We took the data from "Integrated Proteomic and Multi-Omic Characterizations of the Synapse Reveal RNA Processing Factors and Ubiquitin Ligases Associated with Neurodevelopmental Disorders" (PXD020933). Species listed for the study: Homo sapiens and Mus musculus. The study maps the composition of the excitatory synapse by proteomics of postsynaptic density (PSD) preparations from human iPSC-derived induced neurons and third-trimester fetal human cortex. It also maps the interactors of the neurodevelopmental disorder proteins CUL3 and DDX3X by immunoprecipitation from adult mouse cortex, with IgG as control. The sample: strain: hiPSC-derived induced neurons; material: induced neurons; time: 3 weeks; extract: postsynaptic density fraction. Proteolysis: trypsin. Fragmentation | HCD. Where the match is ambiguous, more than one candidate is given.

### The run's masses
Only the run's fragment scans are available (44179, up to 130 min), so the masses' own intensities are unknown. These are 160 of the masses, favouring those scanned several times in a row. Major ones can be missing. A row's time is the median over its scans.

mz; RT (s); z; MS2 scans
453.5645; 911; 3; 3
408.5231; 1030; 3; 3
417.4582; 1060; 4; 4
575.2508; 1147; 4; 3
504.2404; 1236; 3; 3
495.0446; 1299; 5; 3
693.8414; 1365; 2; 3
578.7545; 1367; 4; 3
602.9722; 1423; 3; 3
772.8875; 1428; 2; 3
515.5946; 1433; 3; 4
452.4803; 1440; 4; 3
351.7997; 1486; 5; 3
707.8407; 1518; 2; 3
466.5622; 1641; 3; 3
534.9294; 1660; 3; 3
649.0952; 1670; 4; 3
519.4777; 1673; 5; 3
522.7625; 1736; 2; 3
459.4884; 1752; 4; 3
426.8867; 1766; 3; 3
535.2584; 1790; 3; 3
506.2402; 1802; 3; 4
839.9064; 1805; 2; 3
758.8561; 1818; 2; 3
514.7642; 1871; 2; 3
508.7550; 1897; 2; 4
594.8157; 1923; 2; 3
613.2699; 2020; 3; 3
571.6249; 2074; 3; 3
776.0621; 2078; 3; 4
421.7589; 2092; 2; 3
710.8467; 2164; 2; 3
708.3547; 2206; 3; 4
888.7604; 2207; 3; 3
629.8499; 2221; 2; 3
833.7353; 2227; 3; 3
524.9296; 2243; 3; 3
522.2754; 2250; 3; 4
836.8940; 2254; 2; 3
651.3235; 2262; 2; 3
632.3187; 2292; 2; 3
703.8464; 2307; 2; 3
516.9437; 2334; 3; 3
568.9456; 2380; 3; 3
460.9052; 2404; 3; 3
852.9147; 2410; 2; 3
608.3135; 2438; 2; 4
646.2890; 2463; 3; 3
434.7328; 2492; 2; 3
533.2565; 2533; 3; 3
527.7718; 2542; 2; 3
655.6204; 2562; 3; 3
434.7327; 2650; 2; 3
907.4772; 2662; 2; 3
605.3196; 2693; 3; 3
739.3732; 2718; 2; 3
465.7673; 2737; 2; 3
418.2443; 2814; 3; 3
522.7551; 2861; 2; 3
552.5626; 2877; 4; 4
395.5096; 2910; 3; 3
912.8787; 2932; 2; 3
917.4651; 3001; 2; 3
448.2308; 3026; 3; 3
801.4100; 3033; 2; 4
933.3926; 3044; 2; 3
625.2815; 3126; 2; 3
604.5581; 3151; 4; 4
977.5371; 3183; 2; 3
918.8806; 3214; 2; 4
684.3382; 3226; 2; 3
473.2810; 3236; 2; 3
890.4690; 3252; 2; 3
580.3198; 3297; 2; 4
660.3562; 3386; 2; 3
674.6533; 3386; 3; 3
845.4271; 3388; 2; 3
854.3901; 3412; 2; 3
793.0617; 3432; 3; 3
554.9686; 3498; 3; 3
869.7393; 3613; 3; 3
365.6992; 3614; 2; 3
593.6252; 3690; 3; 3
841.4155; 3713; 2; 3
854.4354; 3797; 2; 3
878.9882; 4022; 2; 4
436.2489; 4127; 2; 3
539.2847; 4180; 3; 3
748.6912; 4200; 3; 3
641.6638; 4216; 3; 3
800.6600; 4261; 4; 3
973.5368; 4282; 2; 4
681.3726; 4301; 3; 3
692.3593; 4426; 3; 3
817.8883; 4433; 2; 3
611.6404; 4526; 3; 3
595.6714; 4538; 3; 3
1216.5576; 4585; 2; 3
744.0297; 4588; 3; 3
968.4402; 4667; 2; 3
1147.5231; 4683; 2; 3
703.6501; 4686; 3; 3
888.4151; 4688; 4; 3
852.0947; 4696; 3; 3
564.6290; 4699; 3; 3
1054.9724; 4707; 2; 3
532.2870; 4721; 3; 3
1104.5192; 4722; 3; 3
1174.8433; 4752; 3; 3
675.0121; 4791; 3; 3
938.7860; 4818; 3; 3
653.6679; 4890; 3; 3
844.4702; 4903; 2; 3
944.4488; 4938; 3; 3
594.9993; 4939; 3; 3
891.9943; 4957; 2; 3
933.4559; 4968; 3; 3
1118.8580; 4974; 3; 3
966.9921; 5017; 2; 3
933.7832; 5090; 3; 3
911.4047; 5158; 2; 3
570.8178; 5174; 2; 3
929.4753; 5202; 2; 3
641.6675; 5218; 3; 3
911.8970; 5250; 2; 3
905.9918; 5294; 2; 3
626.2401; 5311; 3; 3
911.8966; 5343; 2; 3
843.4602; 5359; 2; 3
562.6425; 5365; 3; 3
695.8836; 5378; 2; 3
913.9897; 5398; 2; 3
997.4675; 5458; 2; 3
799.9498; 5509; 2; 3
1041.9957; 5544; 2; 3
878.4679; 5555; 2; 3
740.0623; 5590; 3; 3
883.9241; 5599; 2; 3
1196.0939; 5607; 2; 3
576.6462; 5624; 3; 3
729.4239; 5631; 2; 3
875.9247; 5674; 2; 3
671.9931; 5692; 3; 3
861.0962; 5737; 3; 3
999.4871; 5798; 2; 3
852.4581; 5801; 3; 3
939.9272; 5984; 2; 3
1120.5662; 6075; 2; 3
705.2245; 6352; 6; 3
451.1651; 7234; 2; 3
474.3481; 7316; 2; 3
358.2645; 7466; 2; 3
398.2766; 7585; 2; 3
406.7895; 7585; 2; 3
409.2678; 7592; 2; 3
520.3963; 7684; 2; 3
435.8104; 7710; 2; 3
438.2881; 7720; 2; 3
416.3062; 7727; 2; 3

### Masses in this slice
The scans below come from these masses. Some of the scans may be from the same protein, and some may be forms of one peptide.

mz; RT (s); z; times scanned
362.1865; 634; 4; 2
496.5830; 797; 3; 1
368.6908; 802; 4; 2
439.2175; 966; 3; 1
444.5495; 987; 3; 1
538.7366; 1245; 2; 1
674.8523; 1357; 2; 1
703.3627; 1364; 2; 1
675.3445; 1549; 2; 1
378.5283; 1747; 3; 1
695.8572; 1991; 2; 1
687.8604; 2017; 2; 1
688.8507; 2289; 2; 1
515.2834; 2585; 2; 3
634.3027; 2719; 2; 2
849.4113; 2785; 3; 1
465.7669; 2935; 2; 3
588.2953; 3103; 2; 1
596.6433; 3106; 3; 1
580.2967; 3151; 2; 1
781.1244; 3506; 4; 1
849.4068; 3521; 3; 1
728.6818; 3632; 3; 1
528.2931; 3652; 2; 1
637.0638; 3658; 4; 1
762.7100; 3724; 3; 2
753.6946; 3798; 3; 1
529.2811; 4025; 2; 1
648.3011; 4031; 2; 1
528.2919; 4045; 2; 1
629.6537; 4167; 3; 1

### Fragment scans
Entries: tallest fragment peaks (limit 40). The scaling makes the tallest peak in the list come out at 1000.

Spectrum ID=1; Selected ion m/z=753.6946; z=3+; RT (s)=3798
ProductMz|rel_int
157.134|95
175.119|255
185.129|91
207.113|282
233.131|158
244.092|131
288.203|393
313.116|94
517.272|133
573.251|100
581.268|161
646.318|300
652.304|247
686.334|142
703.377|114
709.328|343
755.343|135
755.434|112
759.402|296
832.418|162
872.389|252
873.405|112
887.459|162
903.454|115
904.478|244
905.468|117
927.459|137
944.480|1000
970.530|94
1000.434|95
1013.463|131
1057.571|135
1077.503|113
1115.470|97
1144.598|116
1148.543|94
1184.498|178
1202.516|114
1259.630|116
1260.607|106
Putative peptide: H(cam)SAEVAGYQDSIGQLENDLR, 60%; or (cam)-HSAEVAGYQDSIGQLENDLR, 10%
Protein: Alpha-internexin (INA, Q16352), if the peptide is right
Fragment ions under the best match: y8 at 944.48; y2 at 288.20; b7 at 709.33; y5 at 646.32; y6 at 759.40; y1 at 175.12; b8 at 872.39; b6 at 652.30; b11-18 at 1184.50; y7 at 887.46; b5 at 581.27; y8-17 at 927.46; y9 at 1057.57; y4 at 517.27; internal QD at 244.09; y10 at 1144.60; y11 at 1259.63; b11 at 1202.52; b10 at 1115.47

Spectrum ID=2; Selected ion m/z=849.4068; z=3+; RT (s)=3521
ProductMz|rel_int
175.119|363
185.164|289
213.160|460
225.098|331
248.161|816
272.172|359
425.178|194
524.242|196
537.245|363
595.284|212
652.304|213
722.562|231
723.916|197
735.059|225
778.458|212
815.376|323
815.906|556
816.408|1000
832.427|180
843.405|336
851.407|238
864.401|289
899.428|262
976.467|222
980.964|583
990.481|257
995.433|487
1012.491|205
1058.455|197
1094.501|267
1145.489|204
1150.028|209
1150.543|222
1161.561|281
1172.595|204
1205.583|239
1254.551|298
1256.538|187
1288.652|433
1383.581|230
Putative peptide: HSAEVAGYQDSIGQLENDLRN(deam)TK, 95%
Protein: Alpha-internexin (INA, Q16352)
Fragment ions: y2 at 248.16; y11 at 1288.65; b2 at 225.10; b8 at 815.38; y21^2 at 1161.56; y8 at 990.48; y17^2 at 976.47; b7 at 652.30; b6 at 595.28; b21^2 at 1150.03; b11 at 1145.49; b10 at 1058.46; b5 at 524.24; b4 at 425.18

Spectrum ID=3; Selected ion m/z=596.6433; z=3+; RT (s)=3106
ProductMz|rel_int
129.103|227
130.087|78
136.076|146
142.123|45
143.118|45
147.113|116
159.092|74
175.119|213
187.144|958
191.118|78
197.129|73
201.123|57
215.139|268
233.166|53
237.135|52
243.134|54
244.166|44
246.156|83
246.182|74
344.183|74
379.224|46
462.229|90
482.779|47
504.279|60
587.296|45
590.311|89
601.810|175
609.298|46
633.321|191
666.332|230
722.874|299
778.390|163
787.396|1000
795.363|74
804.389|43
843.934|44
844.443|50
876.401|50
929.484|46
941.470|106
Putative peptide: TIEIEGLRGAN(deam)ESLER, 95%
Protein: Alpha-internexin (INA, Q16352)
Fragment ions: y14^2 at 787.40; a2 at 187.14; y13^2 at 722.87; b2 at 215.14; y12^2 at 666.33; y1 at 175.12; y5 at 633.32; y11^2 at 601.81; y14-18^2 at 778.39; b3 at 344.18; b2-18 at 197.13; y4 at 504.28; internal SL at 201.12; internal IE at 243.13; y15^2 M+1 at 844.44; y8 at 876.40; y15^2 at 843.93

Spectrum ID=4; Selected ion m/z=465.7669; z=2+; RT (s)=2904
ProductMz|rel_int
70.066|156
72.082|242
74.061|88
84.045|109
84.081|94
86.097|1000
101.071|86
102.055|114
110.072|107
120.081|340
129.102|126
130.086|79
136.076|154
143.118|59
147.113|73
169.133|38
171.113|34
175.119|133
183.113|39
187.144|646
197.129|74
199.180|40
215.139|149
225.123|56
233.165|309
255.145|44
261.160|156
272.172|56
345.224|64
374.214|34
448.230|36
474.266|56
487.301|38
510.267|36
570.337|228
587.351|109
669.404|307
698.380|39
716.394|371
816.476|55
Putative peptide: TIEIEGLR, 99%
Protein: Alpha-internexin (INA, Q16352)
Fragment ions: imm L/I at 86.10; a2 at 187.14; y6 at 716.39; b2 at 215.14; y1 at 175.12; imm E at 102.06; imm E-18 at 84.05; y5 at 587.35; a1 at 74.06; b2-18 at 197.13; y3 at 345.22; internal GL-28 at 143.12; y4 at 474.27; y6-18 at 698.38; internal GL at 171.11

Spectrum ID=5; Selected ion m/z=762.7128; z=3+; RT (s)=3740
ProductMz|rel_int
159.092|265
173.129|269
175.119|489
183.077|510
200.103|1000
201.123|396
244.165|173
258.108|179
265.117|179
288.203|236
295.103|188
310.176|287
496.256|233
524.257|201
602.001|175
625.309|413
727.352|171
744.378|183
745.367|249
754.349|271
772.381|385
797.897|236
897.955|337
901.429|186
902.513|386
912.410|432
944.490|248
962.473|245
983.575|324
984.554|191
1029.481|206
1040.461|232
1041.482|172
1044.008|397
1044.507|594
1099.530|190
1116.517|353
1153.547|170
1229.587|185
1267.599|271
Putative peptide: AQYESLAAK(cam)NLQSAEEWYK, 40%
Protein: Alpha-internexin (INA, Q16352), if the peptide is right
Fragment ions: b2 at 200.10; y17^2 M+1 at 1044.51; b2-17 at 183.08; y7 at 912.41; y17^2 at 1044.01; internal SL at 201.12; y15^2 at 897.96; y2 at 310.18; y10 at 1267.60; y5 at 754.35; internal SL-28 at 173.13; imm W at 159.09; y16^2 at 962.47; y13^2 at 797.90; y3 at 496.26; y8 at 1040.46; y18-17^2 at 1099.53; y9 at 1153.55

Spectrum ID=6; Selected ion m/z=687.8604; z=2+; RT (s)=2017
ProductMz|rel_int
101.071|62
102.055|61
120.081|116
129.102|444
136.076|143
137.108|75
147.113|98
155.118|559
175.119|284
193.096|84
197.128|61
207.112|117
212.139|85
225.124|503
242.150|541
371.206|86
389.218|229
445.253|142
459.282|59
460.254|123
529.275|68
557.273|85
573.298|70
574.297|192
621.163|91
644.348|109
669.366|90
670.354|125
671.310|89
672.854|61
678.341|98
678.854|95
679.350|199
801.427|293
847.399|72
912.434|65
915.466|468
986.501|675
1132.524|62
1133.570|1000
Putative peptide: (+26)-SKFANLNEQAAR, 70%
Protein: Alpha-internexin (INA, Q16352), if the peptide is right
Fragment ions: y10 at 1133.57; y9 at 986.50; b2 at 242.15; b2-17 at 225.12; y8 at 915.47; b7 at 801.43; y1 at 175.12; b3 at 389.22; precursor-17^2 at 679.35; b5 at 574.30; y4 at 445.25; b6-17 at 670.35; b4 at 460.25; imm F at 120.08; precursor-18^2 at 678.85; b6-18 at 669.37; y6-17 at 671.31; b3-18 at 371.21; b5-17 at 557.27; imm Q at 101.07; imm E at 102.06

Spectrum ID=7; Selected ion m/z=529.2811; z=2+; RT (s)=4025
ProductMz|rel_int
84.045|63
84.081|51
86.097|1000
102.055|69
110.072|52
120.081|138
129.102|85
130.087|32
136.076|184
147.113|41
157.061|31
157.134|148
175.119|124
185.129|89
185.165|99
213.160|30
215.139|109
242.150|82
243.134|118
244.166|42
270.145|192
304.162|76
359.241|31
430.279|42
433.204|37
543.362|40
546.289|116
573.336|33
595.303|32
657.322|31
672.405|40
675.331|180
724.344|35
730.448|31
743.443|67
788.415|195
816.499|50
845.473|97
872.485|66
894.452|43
Putative peptide: (fo)-QILELEER, 90%
Protein: Alpha-internexin (INA, Q16352)
Fragment ions: imm L/I at 86.10; y6 at 788.42; b2 at 270.15; y5 at 675.33; y1 at 175.12; internal LE at 243.13; y4 at 546.29; internal LE-28 at 215.14; a2 at 242.15; y2 at 304.16; imm E at 102.06; imm E-18 at 84.05; y3 at 433.20; y5-18 at 657.32; b1 at 157.06

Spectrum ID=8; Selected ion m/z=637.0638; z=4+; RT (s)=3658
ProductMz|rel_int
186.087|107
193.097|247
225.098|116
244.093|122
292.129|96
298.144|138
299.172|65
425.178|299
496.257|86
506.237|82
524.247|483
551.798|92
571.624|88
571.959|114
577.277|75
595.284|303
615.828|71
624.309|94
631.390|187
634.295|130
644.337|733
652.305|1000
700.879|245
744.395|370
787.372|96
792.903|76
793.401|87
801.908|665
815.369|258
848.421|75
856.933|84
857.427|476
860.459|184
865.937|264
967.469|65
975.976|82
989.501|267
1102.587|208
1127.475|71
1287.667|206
Against scan 2, the neutral mass is about 0.97 Da lighter. Recurring here: that scan's b2, b4, b5, b6, b7 and b8. Moved by the same mass, divided by the ion's charge: scan 2's y8 to 989.50, y11 to 1287.67, y17^2 to 975.98.
Putative peptide: HSAEVAGYQDSIGQLENDLRNTK, 99%
Protein: Alpha-internexin (INA, Q16352)
Fragment ions: b7 at 652.31; y11^2 at 644.34; y14^2 at 801.91; b5 at 524.25; y15-17^2 at 857.43; y13^2 at 744.40; b6 at 595.28; b4 at 425.18; y8 at 989.50; y15^2 at 865.94; b8 at 815.37; y12^2 at 700.88; y9 at 1102.59; y11 at 1287.67; y5 at 631.39; y7 at 860.46; b6^2 at 298.14; b7-18 at 634.30; internal QD at 244.09; b2 at 225.10; internal GQ at 186.09; a8 at 787.37; internal YQ at 292.13; a7 at 624.31; y9^2 at 551.80; y14-17^2 at 793.40; y15-18^2 at 856.93; y17^2 at 975.98; b5-18 at 506.24; y14-18^2 at 792.90; b6-18 at 577.28; y10^2 at 615.83; b11-18 at 1127.48; internal IGQ at 299.17; y17-17^2 at 967.47

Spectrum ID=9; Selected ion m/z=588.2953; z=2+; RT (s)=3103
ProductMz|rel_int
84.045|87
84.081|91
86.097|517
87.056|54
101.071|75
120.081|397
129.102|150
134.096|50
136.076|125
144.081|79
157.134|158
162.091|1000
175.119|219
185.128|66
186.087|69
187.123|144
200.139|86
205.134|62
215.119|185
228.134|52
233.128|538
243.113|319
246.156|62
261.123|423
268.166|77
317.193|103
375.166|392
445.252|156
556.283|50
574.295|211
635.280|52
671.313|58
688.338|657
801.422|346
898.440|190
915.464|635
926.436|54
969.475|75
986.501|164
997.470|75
Putative peptide: (ac)-FANLNEQAAR, 85%
Protein: Alpha-internexin (INA, Q16352)
Fragment ions: a1 at 162.09; y6 at 688.34; y8 at 915.46; a2 at 233.13; imm L/I at 86.10; b2 at 261.12; imm F at 120.08; b3 at 375.17; y7 at 801.42; b2-18 at 243.11; y1 at 175.12; y5 at 574.30; y8-17 at 898.44; y9 at 986.50; y4 at 445.25; y3 at 317.19; imm E-18 at 84.05; internal NL-28 at 200.14; imm Q at 101.07; y9-17 at 969.48; internal AN at 186.09; y2 at 246.16; y6-17 at 671.31; imm N at 87.06; internal NL at 228.13; y5-18 at 556.28

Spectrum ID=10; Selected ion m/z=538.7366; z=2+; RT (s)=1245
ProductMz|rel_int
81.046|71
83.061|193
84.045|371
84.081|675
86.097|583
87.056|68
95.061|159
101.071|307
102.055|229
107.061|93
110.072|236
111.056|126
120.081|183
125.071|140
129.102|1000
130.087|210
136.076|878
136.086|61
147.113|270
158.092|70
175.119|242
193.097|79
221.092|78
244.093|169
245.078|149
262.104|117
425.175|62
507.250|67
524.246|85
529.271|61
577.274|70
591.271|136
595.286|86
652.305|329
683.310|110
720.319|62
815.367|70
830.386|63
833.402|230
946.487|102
Compared with scan 8, the neutral mass is about 1468.77 Da lighter. Shared peaks include scan 8's b4, b5, b6, b7 and b8.
Putative peptide: HSAEVAGYQD, 99%
Protein: Alpha-internexin (INA, Q16352)
Fragment ions: imm Y at 136.08; imm E-18 at 84.05; b7 at 652.31; imm Q at 101.07; imm H at 110.07; imm E at 102.06; y2-18 at 244.09; y2-17 at 245.08; y2 at 262.10; b6 at 595.29; b5 at 524.25; b6-18 at 577.27; b8 at 815.37; b4 at 425.18

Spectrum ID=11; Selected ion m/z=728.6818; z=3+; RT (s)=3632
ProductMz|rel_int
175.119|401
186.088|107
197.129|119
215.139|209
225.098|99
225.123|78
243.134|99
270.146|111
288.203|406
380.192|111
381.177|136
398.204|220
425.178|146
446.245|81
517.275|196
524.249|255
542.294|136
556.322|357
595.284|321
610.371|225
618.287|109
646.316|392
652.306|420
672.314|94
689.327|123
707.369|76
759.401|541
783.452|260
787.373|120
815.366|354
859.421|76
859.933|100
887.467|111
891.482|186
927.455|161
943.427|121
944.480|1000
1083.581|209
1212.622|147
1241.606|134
Against scan 8, the neutral mass is about 361.20 Da lighter. The peaks in common include scan 8's b2, b4, b5, b6, b7 and b8.
Putative peptide: HSAEVAGYQD(-h2o)SIGQLENDLR, 70%; or HSAEVAGYQDS(-h2o)IGQLENDLR, 15%
Protein: Alpha-internexin (INA, Q16352)
Fragment ions under the best match: y8 at 944.48; y6 at 759.40; b7 at 652.31; y2 at 288.20; y1 at 175.12; y5 at 646.32; b8 at 815.37; b6 at 595.28; b5 at 524.25; internal LE-28 at 215.14; y4 at 517.28; y8-17 at 927.46; b4 at 425.18; y11 at 1241.61; b9 at 943.43; a8 at 787.37; y7 at 887.47; internal GQ at 186.09; internal LE at 243.13; b2 at 225.10; internal LE-18 at 225.12

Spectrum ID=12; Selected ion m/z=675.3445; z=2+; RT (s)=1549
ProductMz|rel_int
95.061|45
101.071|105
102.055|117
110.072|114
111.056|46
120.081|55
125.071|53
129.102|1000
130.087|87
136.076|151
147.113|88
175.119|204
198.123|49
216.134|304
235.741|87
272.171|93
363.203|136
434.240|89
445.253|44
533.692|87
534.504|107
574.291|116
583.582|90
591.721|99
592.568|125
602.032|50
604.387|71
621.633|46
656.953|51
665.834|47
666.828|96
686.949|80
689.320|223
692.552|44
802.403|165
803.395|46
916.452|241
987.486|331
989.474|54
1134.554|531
Compared with scan 9, this peptide measures about 174.10 Da heavier. Recurring here: that scan's y1, y4 and y5.
Putative peptide: SKFANLN(deam)EQAAR, 98%
Protein: Alpha-internexin (INA, Q16352)
Fragment ions: y10 at 1134.55; y9 at 987.49; b2 at 216.13; y8 at 916.45; y6 at 689.32; y1 at 175.12; y7 at 802.40; b3 at 363.20; imm E at 102.06; y5 at 574.29; imm Q at 101.07; precursor-17^2 at 666.83; b4 at 434.24; imm F at 120.08; b2-18 at 198.12; y4 at 445.25

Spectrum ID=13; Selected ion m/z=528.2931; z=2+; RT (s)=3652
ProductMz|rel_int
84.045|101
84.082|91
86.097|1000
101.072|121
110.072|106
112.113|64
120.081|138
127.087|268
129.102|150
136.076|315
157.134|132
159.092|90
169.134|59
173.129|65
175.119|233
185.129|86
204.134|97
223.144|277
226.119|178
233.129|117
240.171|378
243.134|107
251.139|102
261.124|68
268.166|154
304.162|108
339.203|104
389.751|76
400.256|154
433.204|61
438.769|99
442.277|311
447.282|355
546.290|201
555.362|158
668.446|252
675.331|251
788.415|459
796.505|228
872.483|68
Compared with scan 7, the neutral mass is about 1.98 Da lighter. The peaks in common include scan 7's y1, y2, y3, y4, y5 and y6. Shifted by that mass: scan 7's b2 to 268.17.
Putative peptide: (+26)-QILELEER, 75%
Protein: Alpha-internexin (INA, Q16352), if the peptide is right
Fragment ions: imm L/I at 86.10; y6 at 788.42; a2 at 240.17; a1 at 127.09; y5 at 675.33; y1 at 175.12; y4 at 546.29; b2 at 268.17; imm Q at 101.07; y2 at 304.16; internal LE at 243.13; b2-17 at 251.14; imm E-18 at 84.05; y3 at 433.20

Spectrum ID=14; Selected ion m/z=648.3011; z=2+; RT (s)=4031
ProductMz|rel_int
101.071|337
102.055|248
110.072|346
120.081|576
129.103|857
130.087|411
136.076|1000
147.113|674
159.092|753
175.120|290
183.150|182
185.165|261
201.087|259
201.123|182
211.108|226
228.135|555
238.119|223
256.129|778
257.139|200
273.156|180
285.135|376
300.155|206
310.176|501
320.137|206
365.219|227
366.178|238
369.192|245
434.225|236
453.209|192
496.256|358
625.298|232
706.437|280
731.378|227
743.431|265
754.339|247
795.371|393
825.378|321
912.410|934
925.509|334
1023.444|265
Putative peptide: (fo)-NLQSAEEWYK, 85%
Protein: Alpha-internexin (INA, Q16352)
Fragment ions: imm Y at 136.08; y7 at 912.41; y1-18 at 129.10; b2 at 256.13; imm W at 159.09; y1 at 147.11; a2 at 228.14; y2 at 310.18; y1-17 at 130.09; y3 at 496.26; imm Q at 101.07; y6 at 825.38; y8-17 at 1023.44; internal AE at 201.09; imm E at 102.06; y5 at 754.34; b3-18 at 366.18; y4 at 625.30; b2-18 at 238.12; b4-18 at 453.21

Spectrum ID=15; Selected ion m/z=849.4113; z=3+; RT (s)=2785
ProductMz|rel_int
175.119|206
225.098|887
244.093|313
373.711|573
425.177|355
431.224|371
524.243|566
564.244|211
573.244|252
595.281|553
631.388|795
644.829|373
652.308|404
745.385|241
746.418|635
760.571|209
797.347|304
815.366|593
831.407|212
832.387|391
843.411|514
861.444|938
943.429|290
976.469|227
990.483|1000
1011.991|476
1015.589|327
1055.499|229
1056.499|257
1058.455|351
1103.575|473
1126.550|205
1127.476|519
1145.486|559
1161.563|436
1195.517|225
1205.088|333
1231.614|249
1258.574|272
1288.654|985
The same precursor as scan 2, but 12 min earlier. A modification may sit on another residue here, which would move the fragments between the two sites. Recurring here: that scan's b7, b8, b10, b11, y8, y11, y17^2 and y21^2.
Putative peptide: HSAEVAGYQDSIGQLEN(deam)DLRNTK, 99%
Protein: Alpha-internexin (INA, Q16352)
Fragment ions: y8 at 990.48; y11 at 1288.65; y7 at 861.44; b2 at 225.10; y5 at 631.39; y6 at 746.42; b8 at 815.37; y6^2 at 373.71; b5 at 524.24; b11 at 1145.49; b6 at 595.28; b11-18 at 1127.48; precursor-18^3 at 843.41; y18^2 at 1011.99; y9 at 1103.58; y21^2 at 1161.56; b7 at 652.31; y11^2 at 644.83; y7^2 at 431.22; b4 at 425.18; b10 at 1058.46; y22^2 at 1205.09; internal QD at 244.09; b8-18 at 797.35; b9 at 943.43; b12 at 1258.57; b11^2 at 573.24; y10 at 1231.61; y17^2 at 976.47; b11-18^2 at 564.24

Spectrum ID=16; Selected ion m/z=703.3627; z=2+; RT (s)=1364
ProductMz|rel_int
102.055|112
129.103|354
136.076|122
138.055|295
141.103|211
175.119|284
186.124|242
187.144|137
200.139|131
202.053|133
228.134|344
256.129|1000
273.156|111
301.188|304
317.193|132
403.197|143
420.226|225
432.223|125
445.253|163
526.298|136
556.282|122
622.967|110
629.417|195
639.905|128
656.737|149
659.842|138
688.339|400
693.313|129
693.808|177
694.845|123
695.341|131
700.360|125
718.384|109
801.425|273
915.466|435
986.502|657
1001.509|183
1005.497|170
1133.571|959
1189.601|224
Against scan 9, this peptide measures about 230.13 Da heavier. Shared peaks include that scan's y1, y3, y4, y6, y7, y8 and y9.
Putative peptide: SK(cam)FANLNEQAAR, 60%; or (cam)-SKFANLNEQAAR, 15%
Protein: Alpha-internexin (INA, Q16352), if the peptide is right
Fragment ions under the best match: b2-17 at 256.13; y10 at 1133.57; y9 at 986.50; y8 at 915.47; y6 at 688.34; internal NL at 228.13; y1 at 175.12; y7 at 801.43; b3 at 420.23; y4 at 445.25; b3-17 at 403.20; y11^2 at 659.84; y3 at 317.19; internal NL-28 at 200.14; precursor-17^2 M+1 at 695.34; precursor-17^2 at 694.85; y5-18 at 556.28; imm E at 102.06; b2 at 273.16; b6 at 718.38

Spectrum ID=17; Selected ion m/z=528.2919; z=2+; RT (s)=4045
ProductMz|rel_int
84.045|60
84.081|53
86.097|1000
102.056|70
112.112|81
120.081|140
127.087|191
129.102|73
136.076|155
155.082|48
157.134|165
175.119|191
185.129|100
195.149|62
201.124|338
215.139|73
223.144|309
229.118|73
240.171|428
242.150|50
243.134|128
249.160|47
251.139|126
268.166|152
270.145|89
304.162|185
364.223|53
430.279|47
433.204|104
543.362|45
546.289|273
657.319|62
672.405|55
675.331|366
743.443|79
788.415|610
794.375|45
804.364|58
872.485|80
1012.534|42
Against scan 7, this peptide measures about 1.98 Da lighter. The peaks in common include that scan's y1, y2, y3, y4, y5 and y6. Moved by the same mass: that scan's b1 to 155.08, b2 to 268.17.
Putative peptide: (+26)-QILELEER, 85%
Protein: Alpha-internexin (INA, Q16352)
Fragment ions: imm L/I at 86.10; y6 at 788.42; a2 at 240.17; y5 at 675.33; y4 at 546.29; a1 at 127.09; y1 at 175.12; y2 at 304.16; b2 at 268.17; internal LE at 243.13; b2-17 at 251.14; y3 at 433.20; internal LE-28 at 215.14; imm E at 102.06; y5-18 at 657.32; imm E-18 at 84.05; b3-17 at 364.22; b1 at 155.08

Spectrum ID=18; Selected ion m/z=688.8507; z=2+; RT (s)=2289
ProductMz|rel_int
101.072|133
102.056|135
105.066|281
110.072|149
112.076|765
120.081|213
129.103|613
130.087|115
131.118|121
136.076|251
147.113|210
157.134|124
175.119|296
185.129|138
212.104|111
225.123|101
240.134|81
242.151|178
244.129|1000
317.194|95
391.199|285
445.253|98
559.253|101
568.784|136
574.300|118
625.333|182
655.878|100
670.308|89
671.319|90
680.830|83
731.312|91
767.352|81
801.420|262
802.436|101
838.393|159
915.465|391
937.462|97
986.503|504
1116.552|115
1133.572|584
Putative peptide: (fo)-SKFANLNEQAAR, 40%; or SK(fo)FANLNEQAAR, 35%; or S(fo)KFANLNEQAAR, 15%
Protein: Alpha-internexin (INA, Q16352)
Fragment ions under the best match: b2 at 244.13; y10 at 1133.57; y9 at 986.50; y8 at 915.47; y1 at 175.12; b3 at 391.20; y7 at 801.42; imm F at 120.08; imm E at 102.06; imm Q at 101.07; y5 at 574.30; y10-17 at 1116.55; b5-17 at 559.25; y4 at 445.25; y3 at 317.19

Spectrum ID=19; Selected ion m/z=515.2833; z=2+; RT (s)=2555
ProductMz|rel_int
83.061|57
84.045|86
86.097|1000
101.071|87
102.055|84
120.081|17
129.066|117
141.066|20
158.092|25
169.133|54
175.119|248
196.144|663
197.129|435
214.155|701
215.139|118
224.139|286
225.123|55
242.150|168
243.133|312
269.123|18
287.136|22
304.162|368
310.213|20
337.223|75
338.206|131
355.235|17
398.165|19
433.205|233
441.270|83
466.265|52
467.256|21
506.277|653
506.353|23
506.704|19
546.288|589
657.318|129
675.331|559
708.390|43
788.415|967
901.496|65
Compared with scan 17, the neutral mass is about 26.02 Da lighter. Recurring here: that scan's y1, y2, y3, y4, y5 and y6. Moved by the same mass: scan 17's b2 to 242.15.
Putative peptide: QILELEER, 99%
Protein: Alpha-internexin (INA, Q16352)
Fragment ions: imm L/I at 86.10; y6 at 788.42; a2 at 214.16; precursor-18^2 at 506.28; y4 at 546.29; y5 at 675.33; y2 at 304.16; internal LE at 243.13; b2-18 at 224.14; y1 at 175.12; y3 at 433.21; b2 at 242.15; b3-17 at 338.21; y5-18 at 657.32; internal LE-28 at 215.14; a1 at 101.07; imm E-18 at 84.05; imm E at 102.06; b3-18 at 337.22; y7 at 901.50; b2-17 at 225.12; b4-18 at 466.27; b6-18 at 708.39; y1-17 at 158.09; y2-17 at 287.14; b3 at 355.24

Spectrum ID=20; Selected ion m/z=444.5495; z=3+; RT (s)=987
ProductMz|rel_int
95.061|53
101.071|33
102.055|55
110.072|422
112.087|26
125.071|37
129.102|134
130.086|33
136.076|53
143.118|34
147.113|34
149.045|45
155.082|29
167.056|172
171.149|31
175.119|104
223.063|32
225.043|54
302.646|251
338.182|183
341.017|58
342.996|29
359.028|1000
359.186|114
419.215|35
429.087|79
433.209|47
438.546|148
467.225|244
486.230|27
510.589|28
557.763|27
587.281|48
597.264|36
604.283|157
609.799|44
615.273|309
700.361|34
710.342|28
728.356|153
Putative peptide: (ac)-ASREEIHEYR, 85%
Protein: Alpha-internexin (INA, Q16352)
Fragment ions: imm H at 110.07; b5 at 615.27; y4^2 at 302.65; y3 at 467.23; y2 at 338.18; y4 at 604.28; b6 at 728.36; precursor-18^3 at 438.55; y5^2 at 359.19; y1 at 175.12; imm E at 102.06; imm Y at 136.08; a5 at 587.28; b7^2 at 433.21; y9^2 at 609.80; b5-18 at 597.26; a6 at 700.36; b6-18 at 710.34; b4 at 486.23; y8-17^2 at 557.76; imm R-17 at 112.09

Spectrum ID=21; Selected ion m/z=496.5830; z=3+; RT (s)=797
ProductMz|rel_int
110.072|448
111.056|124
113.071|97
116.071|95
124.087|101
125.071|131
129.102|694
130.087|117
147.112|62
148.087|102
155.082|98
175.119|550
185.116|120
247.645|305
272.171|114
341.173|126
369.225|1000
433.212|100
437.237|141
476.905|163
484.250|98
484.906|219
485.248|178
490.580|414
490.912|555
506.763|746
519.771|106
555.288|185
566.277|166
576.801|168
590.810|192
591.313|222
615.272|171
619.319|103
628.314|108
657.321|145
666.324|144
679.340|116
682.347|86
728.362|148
Against scan 20, this peptide measures about 156.10 Da heavier. Recurring here: scan 20's b5, b6, b7^2 and y1. Shifted by that mass, divided by the ion's charge: scan 20's y5^2 to 437.24 (y6^2 here).
Putative peptide: (ac)-ASREEIHEYRR, 70%
Protein: Alpha-internexin (INA, Q16352), if the peptide is right
Fragment ions: precursor-17^3 at 490.91; y1 at 175.12; imm H at 110.07; precursor-18^3 at 490.58; y3^2 at 247.65; b5 at 615.27; y8^2 at 566.28; b6 at 728.36; b10^2 at 657.32; y6^2 at 437.24; y10-17^2 at 679.34; b7^2 at 433.21

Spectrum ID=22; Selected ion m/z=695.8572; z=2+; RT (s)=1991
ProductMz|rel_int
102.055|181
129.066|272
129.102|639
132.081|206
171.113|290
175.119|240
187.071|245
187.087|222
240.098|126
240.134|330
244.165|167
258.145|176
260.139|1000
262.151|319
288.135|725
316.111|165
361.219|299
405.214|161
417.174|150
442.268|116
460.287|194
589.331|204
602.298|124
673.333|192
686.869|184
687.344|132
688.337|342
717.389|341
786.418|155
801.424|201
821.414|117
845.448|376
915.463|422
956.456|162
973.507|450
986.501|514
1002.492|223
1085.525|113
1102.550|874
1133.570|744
Against scan 9, this peptide measures about 215.12 Da heavier. Shared peaks include scan 9's y1, y6, y7, y8 and y9.
Putative peptide: (ac)-SKFANLNEQAAR, 85%
Protein: Alpha-internexin (INA, Q16352)
Fragment ions: y10 at 1133.57; y9 at 986.50; y8 at 915.46; y6 at 688.34; b2-18 at 240.13; y1 at 175.12; y7 at 801.42; a1 at 102.06; b2 at 258.15; b3 at 405.21; precursor-17^2 at 687.34

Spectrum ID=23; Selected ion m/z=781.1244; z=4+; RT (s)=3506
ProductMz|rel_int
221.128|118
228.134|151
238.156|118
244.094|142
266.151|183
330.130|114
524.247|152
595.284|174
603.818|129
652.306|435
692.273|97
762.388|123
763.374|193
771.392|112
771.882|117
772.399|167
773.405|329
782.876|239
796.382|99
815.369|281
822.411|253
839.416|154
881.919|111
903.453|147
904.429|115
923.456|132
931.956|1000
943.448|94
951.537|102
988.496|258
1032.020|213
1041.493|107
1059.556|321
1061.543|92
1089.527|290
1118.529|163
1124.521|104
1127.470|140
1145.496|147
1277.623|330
Putative peptide: HSAEVAGYQDSIGQLENDLRN(deam)TKSEMAR as its M+1 isotope, 85%
Protein: Alpha-internexin (INA, Q16352)
Fragment ions: y16^2 at 931.96; b7 at 652.31; y19^2 at 1089.53; b8 at 815.37; y17^2 at 988.50; y7 at 822.41; y13^2 at 782.88; y18^2 at 1032.02; b6 at 595.28; y14^2 at 839.42; b5 at 524.25; internal VAG at 228.13; b11 at 1145.50; y15^2 at 903.45; internal QD at 244.09; b11-18 at 1127.47; y10^2 at 603.82

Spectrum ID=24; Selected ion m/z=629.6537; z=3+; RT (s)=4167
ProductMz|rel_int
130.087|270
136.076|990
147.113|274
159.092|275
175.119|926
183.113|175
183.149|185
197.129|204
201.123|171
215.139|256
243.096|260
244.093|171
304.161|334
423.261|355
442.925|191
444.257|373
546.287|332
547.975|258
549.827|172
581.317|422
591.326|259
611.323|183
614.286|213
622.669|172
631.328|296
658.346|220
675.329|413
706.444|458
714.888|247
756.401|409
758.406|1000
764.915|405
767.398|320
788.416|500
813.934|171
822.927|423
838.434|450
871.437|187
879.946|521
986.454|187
Compared with scan 19, the neutral mass is about 857.39 Da heavier. Recurring here: that scan's y1, y2, y4, y5 and y6.
Putative peptide: GANESLERQ(deam)ILELEER, 98%
Protein: Alpha-internexin (INA, Q16352)
Fragment ions: y12^2 at 758.41; y1 at 175.12; y14^2 at 879.95; y6 at 788.42; y13^2 at 822.93; y5 at 675.33; y2 at 304.16; y4 at 546.29; y11^2 at 714.89; y10^2 at 658.35; y14-17^2 at 871.44; b9 at 986.45; internal SL-18 at 183.11; internal NE at 244.09; internal SL at 201.12

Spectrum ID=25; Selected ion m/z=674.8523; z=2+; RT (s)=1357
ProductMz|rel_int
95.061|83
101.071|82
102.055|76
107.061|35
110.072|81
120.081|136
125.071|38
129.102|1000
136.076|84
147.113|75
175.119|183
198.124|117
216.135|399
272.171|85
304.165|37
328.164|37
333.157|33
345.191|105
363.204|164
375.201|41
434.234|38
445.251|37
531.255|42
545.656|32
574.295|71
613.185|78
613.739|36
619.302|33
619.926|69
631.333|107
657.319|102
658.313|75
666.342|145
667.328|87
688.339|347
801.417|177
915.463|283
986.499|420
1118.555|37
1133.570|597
Compared with scan 12, the neutral mass is about 0.98 Da lighter. Recurring here: that scan's b2, b3, b4, y1, y4 and y5. Moved by the same mass: that scan's y6 to 688.34, y7 to 801.42, y8 to 915.46, y9 to 986.50, y10 to 1133.57.
Putative peptide: SKFANLNEQAAR, 99%
Protein: Alpha-internexin (INA, Q16352)
Fragment ions: y10 at 1133.57; y9 at 986.50; b2 at 216.14; y6 at 688.34; y8 at 915.46; y1 at 175.12; y7 at 801.42; b3 at 363.20; precursor-17^2 at 666.34; imm F at 120.08; b2-18 at 198.12; y11^2 at 631.33; b3-18 at 345.19; imm Q at 101.07; imm E at 102.06; y5 at 574.30; b5-17 at 531.26; b4 at 434.23; y4 at 445.25; internal FAN at 333.16

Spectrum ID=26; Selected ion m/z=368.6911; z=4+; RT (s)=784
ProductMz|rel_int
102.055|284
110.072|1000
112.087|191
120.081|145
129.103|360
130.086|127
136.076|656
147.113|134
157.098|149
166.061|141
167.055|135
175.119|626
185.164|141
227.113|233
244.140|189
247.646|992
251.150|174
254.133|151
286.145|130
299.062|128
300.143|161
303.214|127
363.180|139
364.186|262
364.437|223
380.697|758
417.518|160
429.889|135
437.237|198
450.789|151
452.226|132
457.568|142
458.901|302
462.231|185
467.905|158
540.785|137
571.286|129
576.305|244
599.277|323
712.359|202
Putative peptide: (+26)-ASREEIHEYRR, 80%
Protein: Alpha-internexin (INA, Q16352), if the peptide is right
Fragment ions: imm H at 110.07; y3^2 at 247.65; y5^2 at 380.70; imm Y at 136.08; y1 at 175.12; b5 at 599.28; y10^3 at 458.90; imm E at 102.06; precursor-18^4 at 364.19; precursor-17^4 at 364.44; b6 at 712.36; y6^2 at 437.24; imm R-17 at 112.09; internal SR at 244.14; internal IH at 251.15; b5^2 at 300.14; y5^3 at 254.13; a2 at 157.10; y9^3 at 429.89; b4-18 at 452.23; a5 at 571.29

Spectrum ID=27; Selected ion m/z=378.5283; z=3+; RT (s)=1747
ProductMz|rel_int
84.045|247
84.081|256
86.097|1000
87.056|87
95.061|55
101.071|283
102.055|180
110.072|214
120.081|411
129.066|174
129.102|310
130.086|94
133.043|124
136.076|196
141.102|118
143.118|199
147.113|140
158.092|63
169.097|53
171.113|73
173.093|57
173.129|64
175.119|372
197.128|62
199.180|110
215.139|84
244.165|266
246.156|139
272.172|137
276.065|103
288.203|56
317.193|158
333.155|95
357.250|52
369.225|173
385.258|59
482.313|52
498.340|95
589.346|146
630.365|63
Against scan 9, the neutral mass is about 42.01 Da lighter. Shared peaks include scan 9's y1, y2 and y3. Shifted by that mass: scan 9's b3 to 333.16.
Putative peptide: FANLNEQAAR, 90%
Protein: Alpha-internexin (INA, Q16352)
Fragment ions: imm L/I at 86.10; imm F at 120.08; y1 at 175.12; imm Q at 101.07; imm E-18 at 84.05; imm E at 102.06; y3 at 317.19; y2 at 246.16; b3 at 333.16; imm N at 87.06; y1-17 at 158.09

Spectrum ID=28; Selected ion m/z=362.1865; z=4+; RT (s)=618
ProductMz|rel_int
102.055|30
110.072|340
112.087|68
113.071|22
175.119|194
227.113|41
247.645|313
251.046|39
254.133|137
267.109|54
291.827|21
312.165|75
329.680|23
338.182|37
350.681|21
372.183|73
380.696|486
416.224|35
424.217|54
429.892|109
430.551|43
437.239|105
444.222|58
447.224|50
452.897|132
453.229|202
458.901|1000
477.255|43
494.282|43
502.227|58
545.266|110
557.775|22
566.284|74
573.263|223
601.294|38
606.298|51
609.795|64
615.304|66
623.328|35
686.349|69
Putative peptide: ASREEIHEYRR, 99%
Protein: Alpha-internexin (INA, Q16352)
Fragment ions: y10^3 at 458.90; y5^2 at 380.70; imm H at 110.07; y3^2 at 247.65; b5 at 573.26; y1 at 175.12; y5^3 at 254.13; a5 at 545.27; y9^3 at 429.89; y6^2 at 437.24; y4^2 at 312.17; y8^2 at 566.28; y5-17^2 at 372.18; b6 at 686.35; imm R-17 at 112.09; internal SREE at 502.23; b4 at 444.22; internal HE at 267.11; y4-17 at 606.30; y3-17 at 477.26; y3 at 494.28; a4 at 416.22; y4 at 623.33; imm E at 102.06; y8-17^2 at 557.78; y6^3 at 291.83

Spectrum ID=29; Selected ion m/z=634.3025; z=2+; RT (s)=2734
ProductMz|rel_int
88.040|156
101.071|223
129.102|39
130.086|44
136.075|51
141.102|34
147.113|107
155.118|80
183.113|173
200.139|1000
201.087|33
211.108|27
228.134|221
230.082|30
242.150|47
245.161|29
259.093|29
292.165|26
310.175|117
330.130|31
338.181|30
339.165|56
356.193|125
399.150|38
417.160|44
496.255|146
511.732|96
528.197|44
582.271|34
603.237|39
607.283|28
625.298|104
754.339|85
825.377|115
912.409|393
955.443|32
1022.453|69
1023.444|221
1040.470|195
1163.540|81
Relative to scan 14, the neutral mass is about 28.00 Da lighter. The peaks in common include scan 14's y1, y2, y3, y4, y5, y6 and y7. Moved by the same mass: that scan's b2 to 228.13.
Putative peptide: NLQSAEEWYK, 99%
Protein: Alpha-internexin (INA, Q16352)
Fragment ions: a2 at 200.14; y7 at 912.41; imm Q at 101.07; y8-17 at 1023.44; b2 at 228.13; y8 at 1040.47; y3 at 496.26; b3 at 356.19; y2 at 310.18; y6 at 825.38; y1 at 147.11; y4 at 625.30; y8-18^2 at 511.73; y5 at 754.34; y8-18 at 1022.45; b3-17 at 339.17; imm Y at 136.08; internal LQ at 242.15; internal SAEE at 417.16; y1-17 at 130.09; y1-18 at 129.10; internal AE at 201.09; internal AEE at 330.13; b3-18 at 338.18; internal EE at 259.09; y4-18 at 607.28; b2-17 at 211.11; y2-18 at 292.17

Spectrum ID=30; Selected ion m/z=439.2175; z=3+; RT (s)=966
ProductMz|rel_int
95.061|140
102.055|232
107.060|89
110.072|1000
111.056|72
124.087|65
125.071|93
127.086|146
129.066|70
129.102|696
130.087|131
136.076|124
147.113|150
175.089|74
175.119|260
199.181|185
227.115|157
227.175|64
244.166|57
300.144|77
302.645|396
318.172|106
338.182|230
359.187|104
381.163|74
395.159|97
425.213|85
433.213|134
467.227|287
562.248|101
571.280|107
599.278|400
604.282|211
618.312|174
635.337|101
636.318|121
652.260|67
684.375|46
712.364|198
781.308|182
Against scan 20, this peptide measures about 16.00 Da lighter. The peaks in common include scan 20's y1, y2, y3, y4, y4^2 and y5^2. Shifted by that mass, divided by the ion's charge: scan 20's b5 to 599.28, b6 to 712.36, b7^2 to 425.21.
Putative peptide: (+26)-ASREEIHEYR, 75%
Protein: Alpha-internexin (INA, Q16352), if the peptide is right
Fragment ions: imm H at 110.07; b5 at 599.28; y4^2 at 302.65; y3 at 467.23; y1 at 175.12; imm E at 102.06; y2 at 338.18; y4 at 604.28; b6 at 712.36; precursor-18^3 at 433.21; imm Y at 136.08; a5 at 571.28; y5^2 at 359.19; b7^2 at 425.21; b5^2 at 300.14

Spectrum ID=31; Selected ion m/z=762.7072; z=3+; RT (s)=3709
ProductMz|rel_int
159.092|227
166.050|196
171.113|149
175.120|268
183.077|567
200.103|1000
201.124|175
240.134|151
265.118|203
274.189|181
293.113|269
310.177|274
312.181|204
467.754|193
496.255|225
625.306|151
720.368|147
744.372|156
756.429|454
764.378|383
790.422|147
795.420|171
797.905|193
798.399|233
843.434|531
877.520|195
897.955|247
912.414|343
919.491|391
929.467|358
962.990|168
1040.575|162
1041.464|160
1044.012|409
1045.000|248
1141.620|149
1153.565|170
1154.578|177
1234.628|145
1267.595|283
Compared with scan 29, the neutral mass is about 1018.51 Da heavier. Shared peaks include that scan's y2, y3, y4 and y7.
Putative peptide: AQYESLAAK(cam)NLQSAEEWYK, 70%
Protein: Alpha-internexin (INA, Q16352), if the peptide is right
Fragment ions: b2 at 200.10; b2-17 at 183.08; y17^2 at 1044.01; y7 at 912.41; y10 at 1267.60; y2 at 310.18; y15^2 at 897.96; imm W at 159.09; y3 at 496.26; y13^2 at 797.91; y9 at 1153.57; y4 at 625.31

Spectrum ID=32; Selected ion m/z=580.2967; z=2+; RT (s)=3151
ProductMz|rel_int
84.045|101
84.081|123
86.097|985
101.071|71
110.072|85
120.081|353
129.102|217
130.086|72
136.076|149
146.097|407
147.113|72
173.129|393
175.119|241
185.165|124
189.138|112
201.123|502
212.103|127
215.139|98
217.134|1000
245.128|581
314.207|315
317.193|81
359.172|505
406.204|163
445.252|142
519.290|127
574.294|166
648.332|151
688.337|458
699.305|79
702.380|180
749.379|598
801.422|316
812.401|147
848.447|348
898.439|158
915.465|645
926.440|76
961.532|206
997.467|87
Against scan 27, this peptide measures about 26.02 Da heavier. Shared peaks include scan 27's y1 and y3. Shifted by that mass: scan 27's b3 to 359.17.
Putative peptide: (+26)-FANLNEQAAR, 80%
Protein: Alpha-internexin (INA, Q16352), if the peptide is right
Fragment ions: a2 at 217.13; imm L/I at 86.10; y8 at 915.47; b2 at 245.13; b3 at 359.17; y6 at 688.34; a1 at 146.10; imm F at 120.08; y7 at 801.42; y1 at 175.12; y5 at 574.29; y8-17 at 898.44; y4 at 445.25; imm E-18 at 84.05; y3 at 317.19; imm Q at 101.07

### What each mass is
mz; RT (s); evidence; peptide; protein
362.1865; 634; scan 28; ASREEIHEYRR; INA
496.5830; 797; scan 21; (ac)-ASREEIHEYRR (uncertain); INA, if the peptide is right
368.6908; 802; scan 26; (+26)-ASREEIHEYRR (uncertain); INA, if the peptide is right
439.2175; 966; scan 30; (+26)-ASREEIHEYR (uncertain); INA, if the peptide is right
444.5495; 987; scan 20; (ac)-ASREEIHEYR; INA
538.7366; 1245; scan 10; HSAEVAGYQD; INA
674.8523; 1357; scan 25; SKFANLNEQAAR; INA
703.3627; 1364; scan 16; SK(cam)FANLNEQAAR (uncertain); INA, if the peptide is right
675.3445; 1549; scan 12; SKFANLN(deam)EQAAR; INA
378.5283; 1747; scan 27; FANLNEQAAR; INA
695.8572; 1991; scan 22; (ac)-SKFANLNEQAAR; INA
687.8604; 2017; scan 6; (+26)-SKFANLNEQAAR (uncertain); INA, if the peptide is right
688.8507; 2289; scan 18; (fo)-SKFANLNEQAAR (site uncertain); INA
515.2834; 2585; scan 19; QILELEER; INA
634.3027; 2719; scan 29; NLQSAEEWYK; INA
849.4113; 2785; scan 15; HSAEVAGYQDSIGQLEN(deam)DLRNTK; INA
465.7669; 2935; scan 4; TIEIEGLR; INA
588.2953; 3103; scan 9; (ac)-FANLNEQAAR; INA
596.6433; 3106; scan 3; TIEIEGLRGAN(deam)ESLER; INA
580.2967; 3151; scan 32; (+26)-FANLNEQAAR (uncertain); INA, if the peptide is right
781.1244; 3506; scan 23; HSAEVAGYQDSIGQLENDLRN(deam)TKSEMAR as its M+1 isotope; INA
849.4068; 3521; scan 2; HSAEVAGYQDSIGQLENDLRN(deam)TK; INA
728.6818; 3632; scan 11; HSAEVAGYQD(-h2o)SIGQLENDLR (site uncertain); INA
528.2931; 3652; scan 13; (+26)-QILELEER (uncertain); INA, if the peptide is right
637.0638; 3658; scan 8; HSAEVAGYQDSIGQLENDLRNTK; INA
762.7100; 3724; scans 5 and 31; AQYESLAAK(cam)NLQSAEEWYK (uncertain); INA, if the peptide is right
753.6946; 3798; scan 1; H(cam)SAEVAGYQDSIGQLENDLR (uncertain); INA, if the peptide is right
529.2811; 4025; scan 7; (fo)-QILELEER; INA
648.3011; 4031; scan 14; (fo)-NLQSAEEWYK; INA
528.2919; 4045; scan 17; (+26)-QILELEER; INA
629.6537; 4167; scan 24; GANESLERQ(deam)ILELEER; INA

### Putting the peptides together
- Scans 2, 3, 4, 7, 8, 9, 10, 11, 12, 14, 15, 17, 18, 19, 20, 22, 23, 24, 25, 27, 28 and 29: 13 peptides of Alpha-internexin (INA, Q16352). These scans cover residues 279-300, 307-317 and 323-374 of its 499 residues. Scans 1, 5, 6, 13, 16, 21, 26, 30, 31 and 32 may belong here too.